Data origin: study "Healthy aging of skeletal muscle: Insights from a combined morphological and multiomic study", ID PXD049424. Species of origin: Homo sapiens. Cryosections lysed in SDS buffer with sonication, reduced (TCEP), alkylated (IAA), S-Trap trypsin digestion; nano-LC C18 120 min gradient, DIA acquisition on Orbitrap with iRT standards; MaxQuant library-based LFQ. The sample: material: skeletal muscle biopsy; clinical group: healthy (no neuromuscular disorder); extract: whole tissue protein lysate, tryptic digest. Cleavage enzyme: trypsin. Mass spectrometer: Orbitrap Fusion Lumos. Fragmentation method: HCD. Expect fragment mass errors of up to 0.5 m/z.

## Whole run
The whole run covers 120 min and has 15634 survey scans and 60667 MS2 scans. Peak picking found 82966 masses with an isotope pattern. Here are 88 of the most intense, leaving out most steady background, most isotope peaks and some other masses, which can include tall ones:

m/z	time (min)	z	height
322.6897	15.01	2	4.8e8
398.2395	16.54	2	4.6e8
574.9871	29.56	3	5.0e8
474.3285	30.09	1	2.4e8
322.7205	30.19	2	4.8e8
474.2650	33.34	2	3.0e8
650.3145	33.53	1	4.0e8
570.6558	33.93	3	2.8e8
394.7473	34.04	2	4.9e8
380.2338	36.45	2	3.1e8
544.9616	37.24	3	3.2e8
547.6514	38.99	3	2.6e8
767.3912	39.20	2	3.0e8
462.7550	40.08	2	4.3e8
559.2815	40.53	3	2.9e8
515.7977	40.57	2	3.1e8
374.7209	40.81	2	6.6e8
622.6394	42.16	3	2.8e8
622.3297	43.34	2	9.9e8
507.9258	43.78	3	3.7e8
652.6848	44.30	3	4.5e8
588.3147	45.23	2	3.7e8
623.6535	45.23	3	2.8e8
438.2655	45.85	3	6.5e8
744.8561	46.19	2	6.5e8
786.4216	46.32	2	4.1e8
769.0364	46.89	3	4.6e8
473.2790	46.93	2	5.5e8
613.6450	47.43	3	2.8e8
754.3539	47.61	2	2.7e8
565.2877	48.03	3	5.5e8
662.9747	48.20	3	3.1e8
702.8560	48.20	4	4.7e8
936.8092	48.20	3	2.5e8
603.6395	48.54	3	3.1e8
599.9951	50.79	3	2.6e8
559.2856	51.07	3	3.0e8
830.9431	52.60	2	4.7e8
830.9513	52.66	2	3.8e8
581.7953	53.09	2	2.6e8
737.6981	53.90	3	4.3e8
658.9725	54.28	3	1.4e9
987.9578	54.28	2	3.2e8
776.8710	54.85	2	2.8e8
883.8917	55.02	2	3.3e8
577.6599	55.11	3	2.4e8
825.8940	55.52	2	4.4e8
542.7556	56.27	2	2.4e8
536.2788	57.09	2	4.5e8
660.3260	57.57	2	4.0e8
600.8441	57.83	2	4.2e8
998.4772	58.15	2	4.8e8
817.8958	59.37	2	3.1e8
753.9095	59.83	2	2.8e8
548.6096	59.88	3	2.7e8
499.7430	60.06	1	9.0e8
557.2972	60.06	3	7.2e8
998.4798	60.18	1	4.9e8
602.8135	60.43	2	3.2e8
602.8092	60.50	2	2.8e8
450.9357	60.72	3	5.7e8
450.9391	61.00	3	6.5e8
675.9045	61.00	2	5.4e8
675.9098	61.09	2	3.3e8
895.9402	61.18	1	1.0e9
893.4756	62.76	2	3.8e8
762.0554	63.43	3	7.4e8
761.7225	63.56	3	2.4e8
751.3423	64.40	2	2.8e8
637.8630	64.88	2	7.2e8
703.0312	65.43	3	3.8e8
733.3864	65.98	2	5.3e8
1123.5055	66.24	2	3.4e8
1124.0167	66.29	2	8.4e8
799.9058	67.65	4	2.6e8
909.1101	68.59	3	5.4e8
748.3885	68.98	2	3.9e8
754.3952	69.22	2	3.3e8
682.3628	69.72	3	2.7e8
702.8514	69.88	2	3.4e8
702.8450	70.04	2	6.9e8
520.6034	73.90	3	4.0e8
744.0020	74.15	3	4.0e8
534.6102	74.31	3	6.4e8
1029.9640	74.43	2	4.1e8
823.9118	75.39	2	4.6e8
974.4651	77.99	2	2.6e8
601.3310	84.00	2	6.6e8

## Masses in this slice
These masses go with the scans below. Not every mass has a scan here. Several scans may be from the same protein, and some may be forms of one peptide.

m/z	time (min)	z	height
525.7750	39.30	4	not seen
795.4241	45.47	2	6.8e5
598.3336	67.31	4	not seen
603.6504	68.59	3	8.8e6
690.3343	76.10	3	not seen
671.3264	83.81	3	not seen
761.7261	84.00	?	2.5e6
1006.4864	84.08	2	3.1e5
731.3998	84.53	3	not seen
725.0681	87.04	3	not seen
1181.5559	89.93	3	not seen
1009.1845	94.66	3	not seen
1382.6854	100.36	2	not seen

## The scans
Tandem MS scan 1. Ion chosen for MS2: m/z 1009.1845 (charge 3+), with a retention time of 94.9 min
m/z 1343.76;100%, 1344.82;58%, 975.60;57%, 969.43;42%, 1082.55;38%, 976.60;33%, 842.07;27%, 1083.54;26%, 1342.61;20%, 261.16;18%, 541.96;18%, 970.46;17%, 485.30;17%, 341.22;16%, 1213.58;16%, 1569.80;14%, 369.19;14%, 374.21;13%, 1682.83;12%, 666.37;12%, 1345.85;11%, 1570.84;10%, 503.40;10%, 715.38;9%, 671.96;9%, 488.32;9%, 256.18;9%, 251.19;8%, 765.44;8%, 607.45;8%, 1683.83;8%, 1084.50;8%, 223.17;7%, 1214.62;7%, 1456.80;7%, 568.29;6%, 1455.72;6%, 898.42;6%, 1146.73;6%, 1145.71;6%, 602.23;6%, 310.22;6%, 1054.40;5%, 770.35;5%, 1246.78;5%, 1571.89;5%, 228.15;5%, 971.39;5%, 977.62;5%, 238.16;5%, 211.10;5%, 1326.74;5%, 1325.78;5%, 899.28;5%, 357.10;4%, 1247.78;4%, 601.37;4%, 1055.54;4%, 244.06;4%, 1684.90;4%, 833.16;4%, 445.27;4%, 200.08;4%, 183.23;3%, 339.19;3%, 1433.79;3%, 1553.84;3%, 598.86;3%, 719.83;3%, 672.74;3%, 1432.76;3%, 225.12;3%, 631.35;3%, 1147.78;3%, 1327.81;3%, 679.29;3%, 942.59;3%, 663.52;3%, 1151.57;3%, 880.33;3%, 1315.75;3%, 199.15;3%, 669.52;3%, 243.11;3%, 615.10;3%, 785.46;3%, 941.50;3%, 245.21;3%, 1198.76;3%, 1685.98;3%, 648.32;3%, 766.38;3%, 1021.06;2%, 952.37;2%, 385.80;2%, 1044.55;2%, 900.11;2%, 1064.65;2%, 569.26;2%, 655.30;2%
Marked peaks: 261.16 -> y2 +NK; 374.21 -> y3 +L; 503.40 -> y4 +E; 666.37 -> y5 +Y; 765.44 -> y6 +V; 975.60 -> y8 +PI; 488.32 -> y8^2+; 1145.71 -> y10 +GI; 1246.78 -> y11 +T; 1343.76 -> y12 +P; 1456.80 -> y13 +L; 251.19 -> b2 +HL; 568.29 -> b5 +EGM; 655.30 -> b6 +S; 770.35 -> b7 +D; 385.80 -> b7^2+; 898.42 -> b8 +Q; 969.43 -> b9 +A; 1082.55 -> b10 +I; 541.96 -> b10^2+; 1213.58 -> b11 +M; 607.45 -> b11^2+; 1342.61 -> b12 +E; 671.96 -> b12^2+; 1455.72 -> b13 +L; 1569.80 -> b14 +N; 785.46 -> b14^2+; 1682.83 -> b15 +L; 842.07 -> b15^2+; 648.32 -> y5-18; 1325.78 -> y12-18; 1553.84 -> y14-17; 952.37 -> b9-17; 223.17 -> a2; 485.30 -> y4-18 or b9^2+; 569.26 -> b5 M+1; 766.38 -> y6 M+1; 899.28 -> b8 M+1; 970.46 -> b9 M+1; 976.60 -> y8 M+1; 1083.54 -> b10 M+1; 1214.62 -> b11 M+1; 1247.78 -> y11 M+1; 1344.82 -> y12 M+1; 1683.83 -> b15 M+1
Leading candidate: HLEGMSDQAIMELNLPTGIPIVYELNK
Reliability: 0.99
Source protein: Phosphoglycerate mutase 2 (PGAM2, P15259)

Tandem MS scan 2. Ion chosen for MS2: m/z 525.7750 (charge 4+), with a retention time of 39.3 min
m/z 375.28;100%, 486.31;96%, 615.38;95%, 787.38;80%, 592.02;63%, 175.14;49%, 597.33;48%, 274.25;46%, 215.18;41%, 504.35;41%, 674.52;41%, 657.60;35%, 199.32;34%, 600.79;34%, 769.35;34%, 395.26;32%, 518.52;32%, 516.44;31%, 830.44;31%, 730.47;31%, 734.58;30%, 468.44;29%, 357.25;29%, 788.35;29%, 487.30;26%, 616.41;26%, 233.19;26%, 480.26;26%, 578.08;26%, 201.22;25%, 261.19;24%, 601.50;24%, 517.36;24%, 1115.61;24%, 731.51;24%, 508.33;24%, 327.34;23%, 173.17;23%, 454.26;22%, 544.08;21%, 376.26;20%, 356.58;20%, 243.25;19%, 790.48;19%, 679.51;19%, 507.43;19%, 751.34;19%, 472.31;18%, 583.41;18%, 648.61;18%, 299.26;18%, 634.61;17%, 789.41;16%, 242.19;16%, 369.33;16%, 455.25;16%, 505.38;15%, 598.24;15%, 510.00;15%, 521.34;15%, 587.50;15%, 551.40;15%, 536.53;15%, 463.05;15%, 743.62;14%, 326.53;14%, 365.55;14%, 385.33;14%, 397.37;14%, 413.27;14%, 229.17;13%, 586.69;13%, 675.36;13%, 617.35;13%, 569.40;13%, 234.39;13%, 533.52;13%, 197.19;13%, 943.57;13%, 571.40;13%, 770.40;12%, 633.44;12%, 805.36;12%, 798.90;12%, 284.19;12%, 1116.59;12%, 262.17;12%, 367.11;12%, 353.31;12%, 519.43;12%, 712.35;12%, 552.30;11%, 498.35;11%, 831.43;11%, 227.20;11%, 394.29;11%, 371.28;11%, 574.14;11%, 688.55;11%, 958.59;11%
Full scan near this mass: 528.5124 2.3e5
Marked peaks: none made
Leading candidate: unassigned

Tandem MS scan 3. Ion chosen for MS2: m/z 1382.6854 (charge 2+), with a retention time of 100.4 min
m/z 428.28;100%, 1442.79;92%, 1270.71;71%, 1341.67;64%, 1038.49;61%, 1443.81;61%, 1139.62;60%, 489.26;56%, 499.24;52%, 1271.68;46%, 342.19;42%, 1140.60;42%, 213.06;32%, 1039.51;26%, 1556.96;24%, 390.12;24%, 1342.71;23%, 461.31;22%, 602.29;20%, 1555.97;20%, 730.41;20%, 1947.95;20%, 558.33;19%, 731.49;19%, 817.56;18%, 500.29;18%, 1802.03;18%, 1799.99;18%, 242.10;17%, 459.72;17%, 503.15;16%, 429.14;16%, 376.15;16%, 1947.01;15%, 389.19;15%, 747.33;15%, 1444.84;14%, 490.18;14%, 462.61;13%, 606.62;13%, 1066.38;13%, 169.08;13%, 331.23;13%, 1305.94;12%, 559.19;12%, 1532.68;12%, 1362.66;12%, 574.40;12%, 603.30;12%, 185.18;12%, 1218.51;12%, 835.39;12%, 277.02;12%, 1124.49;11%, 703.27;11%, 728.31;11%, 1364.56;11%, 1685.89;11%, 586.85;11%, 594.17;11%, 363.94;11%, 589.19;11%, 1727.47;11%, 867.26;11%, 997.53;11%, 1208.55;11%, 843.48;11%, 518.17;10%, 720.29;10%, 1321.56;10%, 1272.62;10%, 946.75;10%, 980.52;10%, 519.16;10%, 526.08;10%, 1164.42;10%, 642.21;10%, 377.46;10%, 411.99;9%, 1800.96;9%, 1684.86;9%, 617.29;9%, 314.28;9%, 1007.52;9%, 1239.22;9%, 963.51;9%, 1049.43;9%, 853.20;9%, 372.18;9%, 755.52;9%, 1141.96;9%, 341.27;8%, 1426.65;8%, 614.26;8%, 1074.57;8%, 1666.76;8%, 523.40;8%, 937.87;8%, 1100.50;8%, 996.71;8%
Marked peaks: 331.23 -> y3 +ALK; 428.28 -> y4 +P; 499.24 -> y5 +A; 614.26 -> y6 +D; 867.26 -> y9 +GVN(-17.03); 1556.96 -> y16; 1685.89 -> y17 +E; 843.48 -> y17^2+; 213.06 -> b2 +IV; 342.19 -> b3 +E; 489.26 -> b4 +F; 602.29 -> b5 +L; 730.41 -> b6 +Q; 817.56 -> b7 +S; 1208.55 -> b10 +FDE; 1321.56 -> b11 +I; 242.10 -> y2-18; 1426.65 -> y15-17; 185.18 -> a2; 461.31 -> a4; 574.40 -> a5; 314.28 -> a3 or y3-17; 429.14 -> y4 M+1; 490.18 -> b4 M+1; 500.29 -> y5 M+1
Leading candidate: IVEFLQSFDEITAMTGDGVN(-17.03)DAPALK
Reliability: 0.30
Source protein: Sarcoplasmic/endoplasmic reticulum calcium ATPase 2 (ATP2A2, P16615), if the peptide is right

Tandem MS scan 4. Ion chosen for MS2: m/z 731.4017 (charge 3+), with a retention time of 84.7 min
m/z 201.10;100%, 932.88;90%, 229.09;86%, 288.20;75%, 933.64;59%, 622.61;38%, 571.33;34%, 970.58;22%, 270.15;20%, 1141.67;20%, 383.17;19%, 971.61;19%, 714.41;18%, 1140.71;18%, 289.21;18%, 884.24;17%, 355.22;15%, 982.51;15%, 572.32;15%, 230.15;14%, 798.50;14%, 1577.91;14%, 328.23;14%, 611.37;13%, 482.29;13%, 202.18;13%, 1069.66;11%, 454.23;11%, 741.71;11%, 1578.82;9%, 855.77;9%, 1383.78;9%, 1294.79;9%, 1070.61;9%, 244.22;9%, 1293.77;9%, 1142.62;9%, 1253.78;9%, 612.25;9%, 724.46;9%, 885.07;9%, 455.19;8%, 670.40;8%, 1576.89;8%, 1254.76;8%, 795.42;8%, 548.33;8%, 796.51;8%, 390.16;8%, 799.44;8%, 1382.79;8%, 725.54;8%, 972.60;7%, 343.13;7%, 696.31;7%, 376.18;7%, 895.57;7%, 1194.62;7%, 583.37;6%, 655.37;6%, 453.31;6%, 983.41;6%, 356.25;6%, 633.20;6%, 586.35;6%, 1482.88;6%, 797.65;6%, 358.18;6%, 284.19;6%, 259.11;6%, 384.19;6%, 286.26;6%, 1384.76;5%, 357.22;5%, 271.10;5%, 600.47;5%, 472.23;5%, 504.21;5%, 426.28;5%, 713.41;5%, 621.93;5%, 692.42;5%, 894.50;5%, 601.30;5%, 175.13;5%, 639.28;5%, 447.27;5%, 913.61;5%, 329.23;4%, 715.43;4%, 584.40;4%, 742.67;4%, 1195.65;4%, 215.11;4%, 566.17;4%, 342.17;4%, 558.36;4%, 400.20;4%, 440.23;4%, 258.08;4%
Marked peaks: 175.13 -> y1 +R; 288.20 -> y2 +I; 571.33 -> y5 +PAD; 286.26 -> y5^2+; 670.40 -> y6 +V; 798.50 -> y7 +K; 913.61 -> y8 +D; 970.58 -> y9 +G; 1069.66 -> y10 +V; 1140.71 -> y11 +A; 1253.78 -> y12 +I; 1382.79 -> y13 +E; 741.71 -> y14^2+ +V; 855.77 -> y16^2+ +DI; 884.24 -> y17^2+ +G; 932.88 -> y18^2+ +P; 982.51 -> y19^2+ +V; 229.09 -> b2 +DI; 328.23 -> b3 +V; 482.29 -> b5 +PG; 611.37 -> b12^2+; 270.15 -> y2-18; 1576.89 -> y15-18; 1577.91 -> y15-17; 201.10 -> a2; 572.32 -> y5 M+1; 799.44 -> y7 M+1; 1070.61 -> y10 M+1; 1254.76 -> y12 M+1; 1578.82 -> y15-17 M+1
Leading candidate: DIVPGDIVEIAVGDKVPADIR via the M+1 peak
Reliability: 0.70
Source protein: Sarcoplasmic/endoplasmic reticulum calcium ATPase 2 (ATP2A2, P16615), if the peptide is right

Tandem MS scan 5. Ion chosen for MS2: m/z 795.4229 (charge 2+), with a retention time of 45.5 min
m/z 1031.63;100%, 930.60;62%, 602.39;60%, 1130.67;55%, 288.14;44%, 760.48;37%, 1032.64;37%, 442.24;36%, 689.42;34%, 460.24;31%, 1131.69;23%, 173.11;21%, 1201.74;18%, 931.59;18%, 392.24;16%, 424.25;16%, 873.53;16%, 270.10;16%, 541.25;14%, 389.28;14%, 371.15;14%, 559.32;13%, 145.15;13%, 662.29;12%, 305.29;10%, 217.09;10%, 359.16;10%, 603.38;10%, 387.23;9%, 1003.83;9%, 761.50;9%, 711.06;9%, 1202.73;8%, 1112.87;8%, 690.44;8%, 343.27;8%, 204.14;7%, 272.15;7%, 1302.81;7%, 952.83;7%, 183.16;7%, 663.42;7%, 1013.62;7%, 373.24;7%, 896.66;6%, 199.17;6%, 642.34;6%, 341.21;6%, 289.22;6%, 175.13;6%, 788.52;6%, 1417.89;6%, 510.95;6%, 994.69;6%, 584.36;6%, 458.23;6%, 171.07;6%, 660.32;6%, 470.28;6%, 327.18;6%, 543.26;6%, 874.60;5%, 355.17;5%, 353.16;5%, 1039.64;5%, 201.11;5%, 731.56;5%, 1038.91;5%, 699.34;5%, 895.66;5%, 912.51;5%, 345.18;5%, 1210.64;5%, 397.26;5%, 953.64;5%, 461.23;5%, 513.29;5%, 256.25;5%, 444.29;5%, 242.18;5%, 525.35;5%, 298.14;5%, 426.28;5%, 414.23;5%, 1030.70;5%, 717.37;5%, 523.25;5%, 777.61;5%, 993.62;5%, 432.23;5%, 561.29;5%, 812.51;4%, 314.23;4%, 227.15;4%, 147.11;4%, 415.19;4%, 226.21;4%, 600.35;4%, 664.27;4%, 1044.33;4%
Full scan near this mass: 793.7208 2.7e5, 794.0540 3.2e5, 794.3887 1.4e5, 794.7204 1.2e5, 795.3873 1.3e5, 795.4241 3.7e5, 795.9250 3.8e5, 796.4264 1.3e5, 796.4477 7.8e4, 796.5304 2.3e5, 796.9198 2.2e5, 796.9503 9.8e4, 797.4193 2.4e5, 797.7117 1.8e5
Marked peaks: 147.11 -> y1 +K; 204.14 -> y2 +G; 305.29 -> y3 +T; 392.24 -> y4 +S; 602.39 -> y6 +PL; 689.42 -> y7 +S; 760.48 -> y8 +A; 873.53 -> y9 +L; 930.60 -> y10 +G; 1031.63 -> y11 +T; 1130.67 -> y12 +V; 1201.74 -> y13 +A; 1302.81 -> y14 +T; 1417.89 -> y15 +D; 173.11 -> b2 +TA; 288.14 -> b3 +D; 389.28 -> b4 +T; 460.24 -> b5 +A; 559.32 -> b6 +V; 660.32 -> b7 +T; 717.37 -> b8 +G; 584.36 -> y6-18; 912.51 -> y10-18; 1013.62 -> y11-18; 270.10 -> b3-18; 371.15 -> b4-18; 442.24 -> b5-18; 541.25 -> b6-18; 642.34 -> b7-18; 699.34 -> b8-18; 812.51 -> b9-18; 145.15 -> a2; 432.23 -> a5; 461.23 -> b5 M+1; 603.38 -> y6 M+1; 690.44 -> y7 M+1; 761.50 -> y8 M+1; 874.60 -> y9 M+1; 931.59 -> y10 M+1; 1032.64 -> y11 M+1; 1131.69 -> y12 M+1; 1202.73 -> y13 M+1
Leading candidate: TADTAVTGLASPLSTGK
Reliability: 0.99
Source protein: Collagen alpha-1(XV) chain (COL15A1, P39059)

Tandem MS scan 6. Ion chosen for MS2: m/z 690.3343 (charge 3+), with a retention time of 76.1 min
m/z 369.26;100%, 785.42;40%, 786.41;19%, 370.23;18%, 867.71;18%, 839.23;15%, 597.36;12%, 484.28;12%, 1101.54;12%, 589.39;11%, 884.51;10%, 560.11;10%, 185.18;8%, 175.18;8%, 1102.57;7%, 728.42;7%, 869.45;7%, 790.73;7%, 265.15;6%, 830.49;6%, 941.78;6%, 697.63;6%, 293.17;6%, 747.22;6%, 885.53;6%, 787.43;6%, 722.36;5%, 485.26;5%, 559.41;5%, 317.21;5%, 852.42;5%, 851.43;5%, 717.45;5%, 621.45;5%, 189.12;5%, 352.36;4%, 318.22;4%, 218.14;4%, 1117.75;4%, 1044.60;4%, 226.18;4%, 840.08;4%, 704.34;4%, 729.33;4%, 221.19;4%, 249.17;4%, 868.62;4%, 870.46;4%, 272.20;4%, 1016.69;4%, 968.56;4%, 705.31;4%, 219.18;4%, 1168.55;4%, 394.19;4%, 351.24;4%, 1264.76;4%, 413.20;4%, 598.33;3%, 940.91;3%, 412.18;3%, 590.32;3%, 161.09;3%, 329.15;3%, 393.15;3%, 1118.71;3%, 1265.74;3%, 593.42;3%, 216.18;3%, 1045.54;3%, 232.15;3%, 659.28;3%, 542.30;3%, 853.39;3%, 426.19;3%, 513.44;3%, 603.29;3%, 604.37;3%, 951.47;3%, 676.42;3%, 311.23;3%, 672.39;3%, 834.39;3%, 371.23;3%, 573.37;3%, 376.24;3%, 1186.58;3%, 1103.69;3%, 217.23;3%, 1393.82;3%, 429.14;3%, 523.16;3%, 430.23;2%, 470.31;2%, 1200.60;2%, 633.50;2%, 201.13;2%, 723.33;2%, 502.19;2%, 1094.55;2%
Marked peaks: 175.18 -> y1 +R; 272.20 -> y2 +P; 369.26 -> y3 +P; 185.18 -> y3^2+; 484.28 -> y4 +D; 597.36 -> y5 +L; 728.42 -> y6 +M; 785.42 -> y7 +G; 884.51 -> y8 +V; 1044.60 -> y9 +C(+57.02); 1101.54 -> y10 +G; 1200.60 -> y11 +V; 293.17 -> b2 +YE; 394.19 -> b3 +T; 621.45 -> b5 +NL; 722.36 -> b6 +T; 869.45 -> b7 +F; 968.56 -> b8 +V; 351.24 -> y3-18; 603.29 -> b5-18; 704.34 -> b6-18; 852.42 -> b7-17; 951.47 -> b8-17; 265.15 -> a2; 370.23 -> y3 M+1; 598.33 -> y5 M+1; 723.33 -> b6 M+1; 729.33 -> y6 M+1; 786.41 -> y7 M+1; 853.39 -> b7-17 M+1; 870.46 -> b7 M+1; 885.53 -> y8 M+1; 1045.54 -> y9 M+1; 1102.57 -> y10 M+1
Leading candidate: YETNLTFVGC(+57.02)VGMLDPPR
Reliability: 0.99
Source protein: Sarcoplasmic/endoplasmic reticulum calcium ATPase 2 (ATP2A2, P16615)

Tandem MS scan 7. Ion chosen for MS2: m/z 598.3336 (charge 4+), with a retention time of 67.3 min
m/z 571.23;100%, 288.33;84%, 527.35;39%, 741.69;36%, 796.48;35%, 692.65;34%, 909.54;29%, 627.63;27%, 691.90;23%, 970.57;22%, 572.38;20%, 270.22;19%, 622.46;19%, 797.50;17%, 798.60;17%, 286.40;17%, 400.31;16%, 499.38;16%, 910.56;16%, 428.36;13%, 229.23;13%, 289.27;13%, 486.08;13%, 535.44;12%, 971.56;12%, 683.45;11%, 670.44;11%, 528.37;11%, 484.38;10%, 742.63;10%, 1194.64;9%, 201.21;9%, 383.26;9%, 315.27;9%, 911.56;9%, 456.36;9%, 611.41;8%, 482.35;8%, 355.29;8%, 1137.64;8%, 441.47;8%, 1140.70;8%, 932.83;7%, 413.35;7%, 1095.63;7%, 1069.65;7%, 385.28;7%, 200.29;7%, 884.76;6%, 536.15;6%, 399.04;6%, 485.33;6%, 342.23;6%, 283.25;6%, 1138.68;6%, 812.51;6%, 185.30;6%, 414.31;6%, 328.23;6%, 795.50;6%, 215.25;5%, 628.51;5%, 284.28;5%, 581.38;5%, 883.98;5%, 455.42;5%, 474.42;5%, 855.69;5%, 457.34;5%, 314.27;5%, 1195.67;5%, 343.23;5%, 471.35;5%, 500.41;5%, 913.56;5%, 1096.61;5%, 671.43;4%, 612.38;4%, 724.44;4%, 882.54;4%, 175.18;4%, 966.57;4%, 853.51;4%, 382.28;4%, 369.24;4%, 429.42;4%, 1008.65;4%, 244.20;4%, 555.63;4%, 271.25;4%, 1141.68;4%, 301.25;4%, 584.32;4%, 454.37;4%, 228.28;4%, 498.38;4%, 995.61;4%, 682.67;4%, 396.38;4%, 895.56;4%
Marked peaks: 175.18 -> y1 +R; 288.33 -> y2 +I; 474.42 -> y4 +AD; 286.40 -> y5^2+ +P; 670.44 -> y6 +V; 913.56 -> y8 +DK; 970.57 -> y9 +G; 486.08 -> y9^2+; 1069.65 -> y10 +V; 535.44 -> y10^2+; 1140.70 -> y11 +A; 627.63 -> y12^2+ +I; 691.90 -> y13^2+ +E; 741.69 -> y14^2+ +V; 855.69 -> y16^2+ +DI; 200.29 -> b2 +AK; 315.27 -> b3 +D; 428.36 -> b4 +I; 527.35 -> b5 +V; 796.48 -> b8 +PGD; 909.54 -> b9 +I; 1008.65 -> b10 +V; 1137.64 -> b11 +E; 270.22 -> y2-18; 385.28 -> y3-18; 895.56 -> y8-18; 499.38 -> a5; 571.23 -> y5 or y11^2+; 429.42 -> b4 M+1; 528.37 -> b5 M+1; 671.43 -> y6 M+1; 797.50 -> b8 M+1; 971.56 -> y9 M+1; 1138.68 -> b11 M+1; 1141.68 -> y11 M+1
Leading candidate: AKDIVPGDIVEIAVGDKVPADIR
Reliability: 0.90
Source protein: Sarcoplasmic/endoplasmic reticulum calcium ATPase 2 (ATP2A2, P16615)

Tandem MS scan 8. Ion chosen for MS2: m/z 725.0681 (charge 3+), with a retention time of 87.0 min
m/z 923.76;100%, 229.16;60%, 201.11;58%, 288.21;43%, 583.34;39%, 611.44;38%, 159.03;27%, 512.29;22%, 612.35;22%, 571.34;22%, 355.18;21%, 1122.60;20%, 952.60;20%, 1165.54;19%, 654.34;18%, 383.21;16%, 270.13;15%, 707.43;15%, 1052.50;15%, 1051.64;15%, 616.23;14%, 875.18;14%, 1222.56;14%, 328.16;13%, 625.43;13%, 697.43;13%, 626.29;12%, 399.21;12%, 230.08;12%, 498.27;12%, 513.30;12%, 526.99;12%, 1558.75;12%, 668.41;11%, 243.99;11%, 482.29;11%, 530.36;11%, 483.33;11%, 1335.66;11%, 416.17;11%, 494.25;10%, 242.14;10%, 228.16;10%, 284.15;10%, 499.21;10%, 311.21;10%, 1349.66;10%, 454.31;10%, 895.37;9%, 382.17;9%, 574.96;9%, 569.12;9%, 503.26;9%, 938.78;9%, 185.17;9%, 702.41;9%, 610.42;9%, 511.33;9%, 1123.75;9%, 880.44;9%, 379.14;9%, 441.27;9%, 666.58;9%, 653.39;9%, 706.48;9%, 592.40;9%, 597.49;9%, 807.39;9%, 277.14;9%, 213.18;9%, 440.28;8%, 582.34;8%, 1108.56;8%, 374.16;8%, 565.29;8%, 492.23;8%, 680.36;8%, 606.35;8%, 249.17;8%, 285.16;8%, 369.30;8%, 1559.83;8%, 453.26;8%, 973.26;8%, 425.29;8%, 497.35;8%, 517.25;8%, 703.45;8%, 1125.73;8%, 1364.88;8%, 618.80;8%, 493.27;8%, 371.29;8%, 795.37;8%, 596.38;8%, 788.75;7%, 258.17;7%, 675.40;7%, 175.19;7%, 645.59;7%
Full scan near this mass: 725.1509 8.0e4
Marked peaks: 175.19 -> y1 +R; 288.21 -> y2 +I; 571.34 -> y5 +PAD; 952.60 -> y9; 618.80 -> y12^2+ +IAV; 1364.88 -> y13 +E; 875.18 -> y17^2+; 583.34 -> y17^3+; 923.76 -> y18^2+ +P; 973.26 -> y19^2+ +V; 229.16 -> b2 +DI; 328.16 -> b3 +V; 425.29 -> b4 +P; 482.29 -> b5 +G; 611.44 -> b12^2+; 653.39 -> y6-17; 201.11 -> a2; 454.31 -> a5; 1051.64 -> y10 or b10; 1122.60 -> b11 or y11
Leading candidate: DIVPGDIVEIAVGD(-18.01)KVPADIR
Reliability: 0.80
Lower-ranked matches: DIVPGDIVEIAVGDKVPAD(-18.01)IR, probability 0.05
The doubt is over which residue is modified.
Source protein: Sarcoplasmic/endoplasmic reticulum calcium ATPase 2 (ATP2A2, P16615)

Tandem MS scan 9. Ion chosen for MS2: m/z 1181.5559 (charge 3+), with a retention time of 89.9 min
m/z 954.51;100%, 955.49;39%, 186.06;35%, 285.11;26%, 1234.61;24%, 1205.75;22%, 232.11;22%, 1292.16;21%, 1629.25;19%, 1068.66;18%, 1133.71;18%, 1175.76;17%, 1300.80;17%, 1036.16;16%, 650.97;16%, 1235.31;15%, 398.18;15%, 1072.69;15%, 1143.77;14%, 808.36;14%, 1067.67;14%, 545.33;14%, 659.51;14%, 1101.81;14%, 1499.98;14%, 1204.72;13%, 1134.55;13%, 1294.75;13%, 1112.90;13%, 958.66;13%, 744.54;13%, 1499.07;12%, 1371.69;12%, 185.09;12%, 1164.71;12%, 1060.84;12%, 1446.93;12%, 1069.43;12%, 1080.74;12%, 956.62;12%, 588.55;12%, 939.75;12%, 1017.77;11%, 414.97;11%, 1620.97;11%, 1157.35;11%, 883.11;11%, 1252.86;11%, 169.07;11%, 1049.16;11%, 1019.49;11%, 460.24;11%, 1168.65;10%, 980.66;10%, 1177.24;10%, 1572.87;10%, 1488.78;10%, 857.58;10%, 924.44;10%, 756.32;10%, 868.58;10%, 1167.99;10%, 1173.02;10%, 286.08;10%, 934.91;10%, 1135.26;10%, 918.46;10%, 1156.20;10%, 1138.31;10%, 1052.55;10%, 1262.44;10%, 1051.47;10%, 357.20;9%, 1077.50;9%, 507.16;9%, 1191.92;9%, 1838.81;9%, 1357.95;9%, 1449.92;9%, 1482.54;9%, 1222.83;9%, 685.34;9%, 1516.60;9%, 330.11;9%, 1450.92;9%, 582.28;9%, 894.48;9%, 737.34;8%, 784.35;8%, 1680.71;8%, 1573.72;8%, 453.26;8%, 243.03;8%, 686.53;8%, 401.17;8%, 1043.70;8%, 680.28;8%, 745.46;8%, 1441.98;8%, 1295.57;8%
Marked peaks: 232.11 -> y2 +GR; 954.51 -> y8; 1067.67 -> y9 +I; 1204.72 -> y10 +H; 1017.77 -> y18^2+; 1234.61 -> y22^2+; 1292.16 -> y23^2+ +D; 1572.87 -> y27^2+; 1049.16 -> y27^3+; 1629.25 -> y28^2+ +L; 186.06 -> b2 +GQ; 285.11 -> b3 +V; 398.18 -> b4 +L; 545.33 -> b5 +F; 1294.75 -> b23^2+; 169.07 -> b2-17; 955.49 -> y8 M+1
Leading candidate: GQVLFNNWDSIFSGHGGQFN(+0.98)MHIPIYSFDGR via the M+1 peak
Reliability: 0.70
Lower-ranked matches: GQVLFNNWDSIFSGHGGQ(+0.98)FNMHIPIYSFDGR via the M+1 peak, probability 0.20
Source protein: Collagen alpha-1(XV) chain (COL15A1, P39059)

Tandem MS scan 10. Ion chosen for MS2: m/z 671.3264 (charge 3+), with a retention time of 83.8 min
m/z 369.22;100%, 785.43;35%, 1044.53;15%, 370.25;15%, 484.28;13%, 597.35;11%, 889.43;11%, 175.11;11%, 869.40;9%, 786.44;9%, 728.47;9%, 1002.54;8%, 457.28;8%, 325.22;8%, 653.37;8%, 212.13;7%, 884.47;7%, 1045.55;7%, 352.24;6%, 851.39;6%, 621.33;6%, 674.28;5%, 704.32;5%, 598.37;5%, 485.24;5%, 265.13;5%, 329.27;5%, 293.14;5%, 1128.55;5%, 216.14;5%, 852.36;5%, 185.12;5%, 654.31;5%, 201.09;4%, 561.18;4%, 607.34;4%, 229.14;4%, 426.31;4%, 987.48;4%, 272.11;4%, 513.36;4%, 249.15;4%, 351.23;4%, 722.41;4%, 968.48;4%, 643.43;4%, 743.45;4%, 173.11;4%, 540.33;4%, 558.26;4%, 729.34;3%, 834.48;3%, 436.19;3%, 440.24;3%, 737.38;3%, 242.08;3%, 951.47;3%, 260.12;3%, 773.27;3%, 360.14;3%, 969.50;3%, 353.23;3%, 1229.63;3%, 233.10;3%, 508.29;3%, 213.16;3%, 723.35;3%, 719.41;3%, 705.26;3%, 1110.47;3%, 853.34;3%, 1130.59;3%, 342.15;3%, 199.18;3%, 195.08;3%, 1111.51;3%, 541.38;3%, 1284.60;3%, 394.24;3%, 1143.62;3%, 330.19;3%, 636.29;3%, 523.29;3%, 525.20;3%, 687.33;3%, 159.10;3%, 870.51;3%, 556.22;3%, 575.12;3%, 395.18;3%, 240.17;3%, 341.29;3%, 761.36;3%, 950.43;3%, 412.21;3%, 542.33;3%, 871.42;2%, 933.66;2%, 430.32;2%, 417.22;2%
Against scan 6, this peptide measures about 57.02 Da lighter. Shared peaks include that scan's y1, y2, y3, y4, y5, y6, y7 and y8. Moved by the same mass: that scan's y9 to 987.48, y10 to 1044.53, y11 to 1143.62.
Marked peaks: 175.11 -> y1 +R; 272.11 -> y2 +P; 369.22 -> y3 +P; 484.28 -> y4 +D; 597.35 -> y5 +L; 728.47 -> y6 +M; 785.43 -> y7 +G; 884.47 -> y8 +V; 987.48 -> y9 +C; 1044.53 -> y10 +G; 1143.62 -> y11 +V; 293.14 -> b2 +YE; 394.24 -> b3 +T; 508.29 -> b4 +N; 621.33 -> b5 +L; 722.41 -> b6 +T; 869.40 -> b7 +F; 968.48 -> b8 +V; 1128.55 -> b10 +GC; 1284.60 -> b12 +VG; 351.23 -> y3-18; 352.24 -> y3-17; 704.32 -> b6-18; 950.43 -> b8-18; 951.47 -> b8-17; 265.13 -> a2; 370.25 -> y3 M+1; 485.24 -> y4 M+1; 598.37 -> y5 M+1; 705.26 -> b6-18 M+1; 729.34 -> y6 M+1; 786.44 -> y7 M+1; 870.51 -> b7 M+1; 1045.55 -> y10 M+1
Leading candidate: YETNLTFVGCVGMLDPPR
Reliability: 0.99
Source protein: Sarcoplasmic/endoplasmic reticulum calcium ATPase 2 (ATP2A2, P16615)

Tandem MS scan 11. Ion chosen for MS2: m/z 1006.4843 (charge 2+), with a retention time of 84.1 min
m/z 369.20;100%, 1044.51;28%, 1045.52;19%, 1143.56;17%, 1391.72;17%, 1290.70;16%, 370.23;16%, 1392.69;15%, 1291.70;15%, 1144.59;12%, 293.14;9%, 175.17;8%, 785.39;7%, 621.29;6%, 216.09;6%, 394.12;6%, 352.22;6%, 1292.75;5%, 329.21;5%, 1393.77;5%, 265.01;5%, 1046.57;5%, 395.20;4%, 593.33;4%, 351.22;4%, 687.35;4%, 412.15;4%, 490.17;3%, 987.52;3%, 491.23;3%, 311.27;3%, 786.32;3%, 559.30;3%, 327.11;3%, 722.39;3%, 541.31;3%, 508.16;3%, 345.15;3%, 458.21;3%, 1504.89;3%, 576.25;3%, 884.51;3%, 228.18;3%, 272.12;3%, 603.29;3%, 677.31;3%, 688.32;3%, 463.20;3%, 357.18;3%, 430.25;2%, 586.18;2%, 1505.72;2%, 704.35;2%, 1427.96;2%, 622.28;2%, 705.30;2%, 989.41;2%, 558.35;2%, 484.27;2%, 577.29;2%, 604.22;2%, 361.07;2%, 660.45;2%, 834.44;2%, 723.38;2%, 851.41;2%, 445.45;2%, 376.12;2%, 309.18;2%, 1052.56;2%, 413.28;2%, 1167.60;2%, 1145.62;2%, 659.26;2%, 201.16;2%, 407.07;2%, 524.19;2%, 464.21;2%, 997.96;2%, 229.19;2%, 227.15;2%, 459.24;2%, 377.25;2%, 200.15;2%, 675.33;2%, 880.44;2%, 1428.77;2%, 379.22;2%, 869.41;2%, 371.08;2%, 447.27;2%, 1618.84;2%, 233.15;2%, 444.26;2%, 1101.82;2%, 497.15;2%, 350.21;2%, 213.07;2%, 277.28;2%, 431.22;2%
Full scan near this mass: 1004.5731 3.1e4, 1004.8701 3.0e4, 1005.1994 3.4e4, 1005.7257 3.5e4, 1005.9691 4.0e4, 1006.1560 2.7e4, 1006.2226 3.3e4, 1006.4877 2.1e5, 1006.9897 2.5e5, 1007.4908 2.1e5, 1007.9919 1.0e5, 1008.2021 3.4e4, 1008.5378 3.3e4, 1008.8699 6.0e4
Same neutral mass as scan 10, at another charge and at about the same time. Recurring here: that scan's y2, y3, y4, y7, y8, y9, y10 and y11.
Marked peaks: 175.17 -> y1 +R; 272.12 -> y2 +P; 369.20 -> y3 +P; 484.27 -> y4 +D; 785.39 -> y7 +GML; 884.51 -> y8 +V; 987.52 -> y9 +C; 1044.51 -> y10 +G; 1143.56 -> y11 +V; 1290.70 -> y12 +F; 1391.72 -> y13 +T; 1504.89 -> y14 +L; 293.14 -> b2 +YE; 394.12 -> b3 +T; 508.16 -> b4 +N; 621.29 -> b5 +L; 722.39 -> b6 +T; 869.41 -> b7 +F; 351.22 -> y3-18; 352.22 -> y3-17; 376.12 -> b3-18; 490.17 -> b4-18; 603.29 -> b5-18; 704.35 -> b6-18; 851.41 -> b7-18; 593.33 -> a5; 370.23 -> y3 M+1; 622.28 -> b5 M+1; 786.32 -> y7 M+1; 1045.52 -> y10 M+1; 1144.59 -> y11 M+1; 1291.70 -> y12 M+1; 1392.69 -> y13 M+1; 1505.72 -> y14 M+1
Leading candidate: YETNLTFVGCVGMLDPPR
Reliability: 0.99
Source protein: Sarcoplasmic/endoplasmic reticulum calcium ATPase 2 (ATP2A2, P16615)

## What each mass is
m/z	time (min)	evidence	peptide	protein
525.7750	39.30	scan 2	unassigned	-
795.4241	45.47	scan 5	TADTAVTGLASPLSTGK	COL15A1
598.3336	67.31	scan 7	AKDIVPGDIVEIAVGDKVPADIR	ATP2A2
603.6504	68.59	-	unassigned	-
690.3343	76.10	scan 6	YETNLTFVGC(+57.02)VGMLDPPR	ATP2A2
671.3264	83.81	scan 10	YETNLTFVGCVGMLDPPR	ATP2A2
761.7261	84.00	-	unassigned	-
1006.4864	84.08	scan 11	YETNLTFVGCVGMLDPPR	ATP2A2
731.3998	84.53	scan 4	DIVPGDIVEIAVGDKVPADIR via the M+1 peak (uncertain)	ATP2A2, if the peptide is right
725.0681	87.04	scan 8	DIVPGDIVEIAVGD(-18.01)KVPADIR (site uncertain)	ATP2A2
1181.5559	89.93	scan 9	GQVLFNNWDSIFSGHGGQFN(+0.98)MHIPIYSFDGR via the M+1 peak (uncertain)	COL15A1
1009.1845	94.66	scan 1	HLEGMSDQAIMELNLPTGIPIVYELNK	PGAM2
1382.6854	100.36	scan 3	IVEFLQSFDEITAMTGDGVN(-17.03)DAPALK (only a guess)	ATP2A2, if the peptide is right

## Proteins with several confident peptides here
- Scans 5 and 9: 2 peptides of Collagen alpha-1(XV) chain (COL15A1, P39059). These scans cover residues 1280-1310 and 1344-1360 of its 1388 residues.
- Scans 6, 7, 8, 10 and 11: 3 peptides of Sarcoplasmic/endoplasmic reticulum calcium ATPase 2 (ATP2A2, P16615). These scans cover residues 142-164 and 586-603 of its 1042 residues. Scans 3 and 4 may belong here too.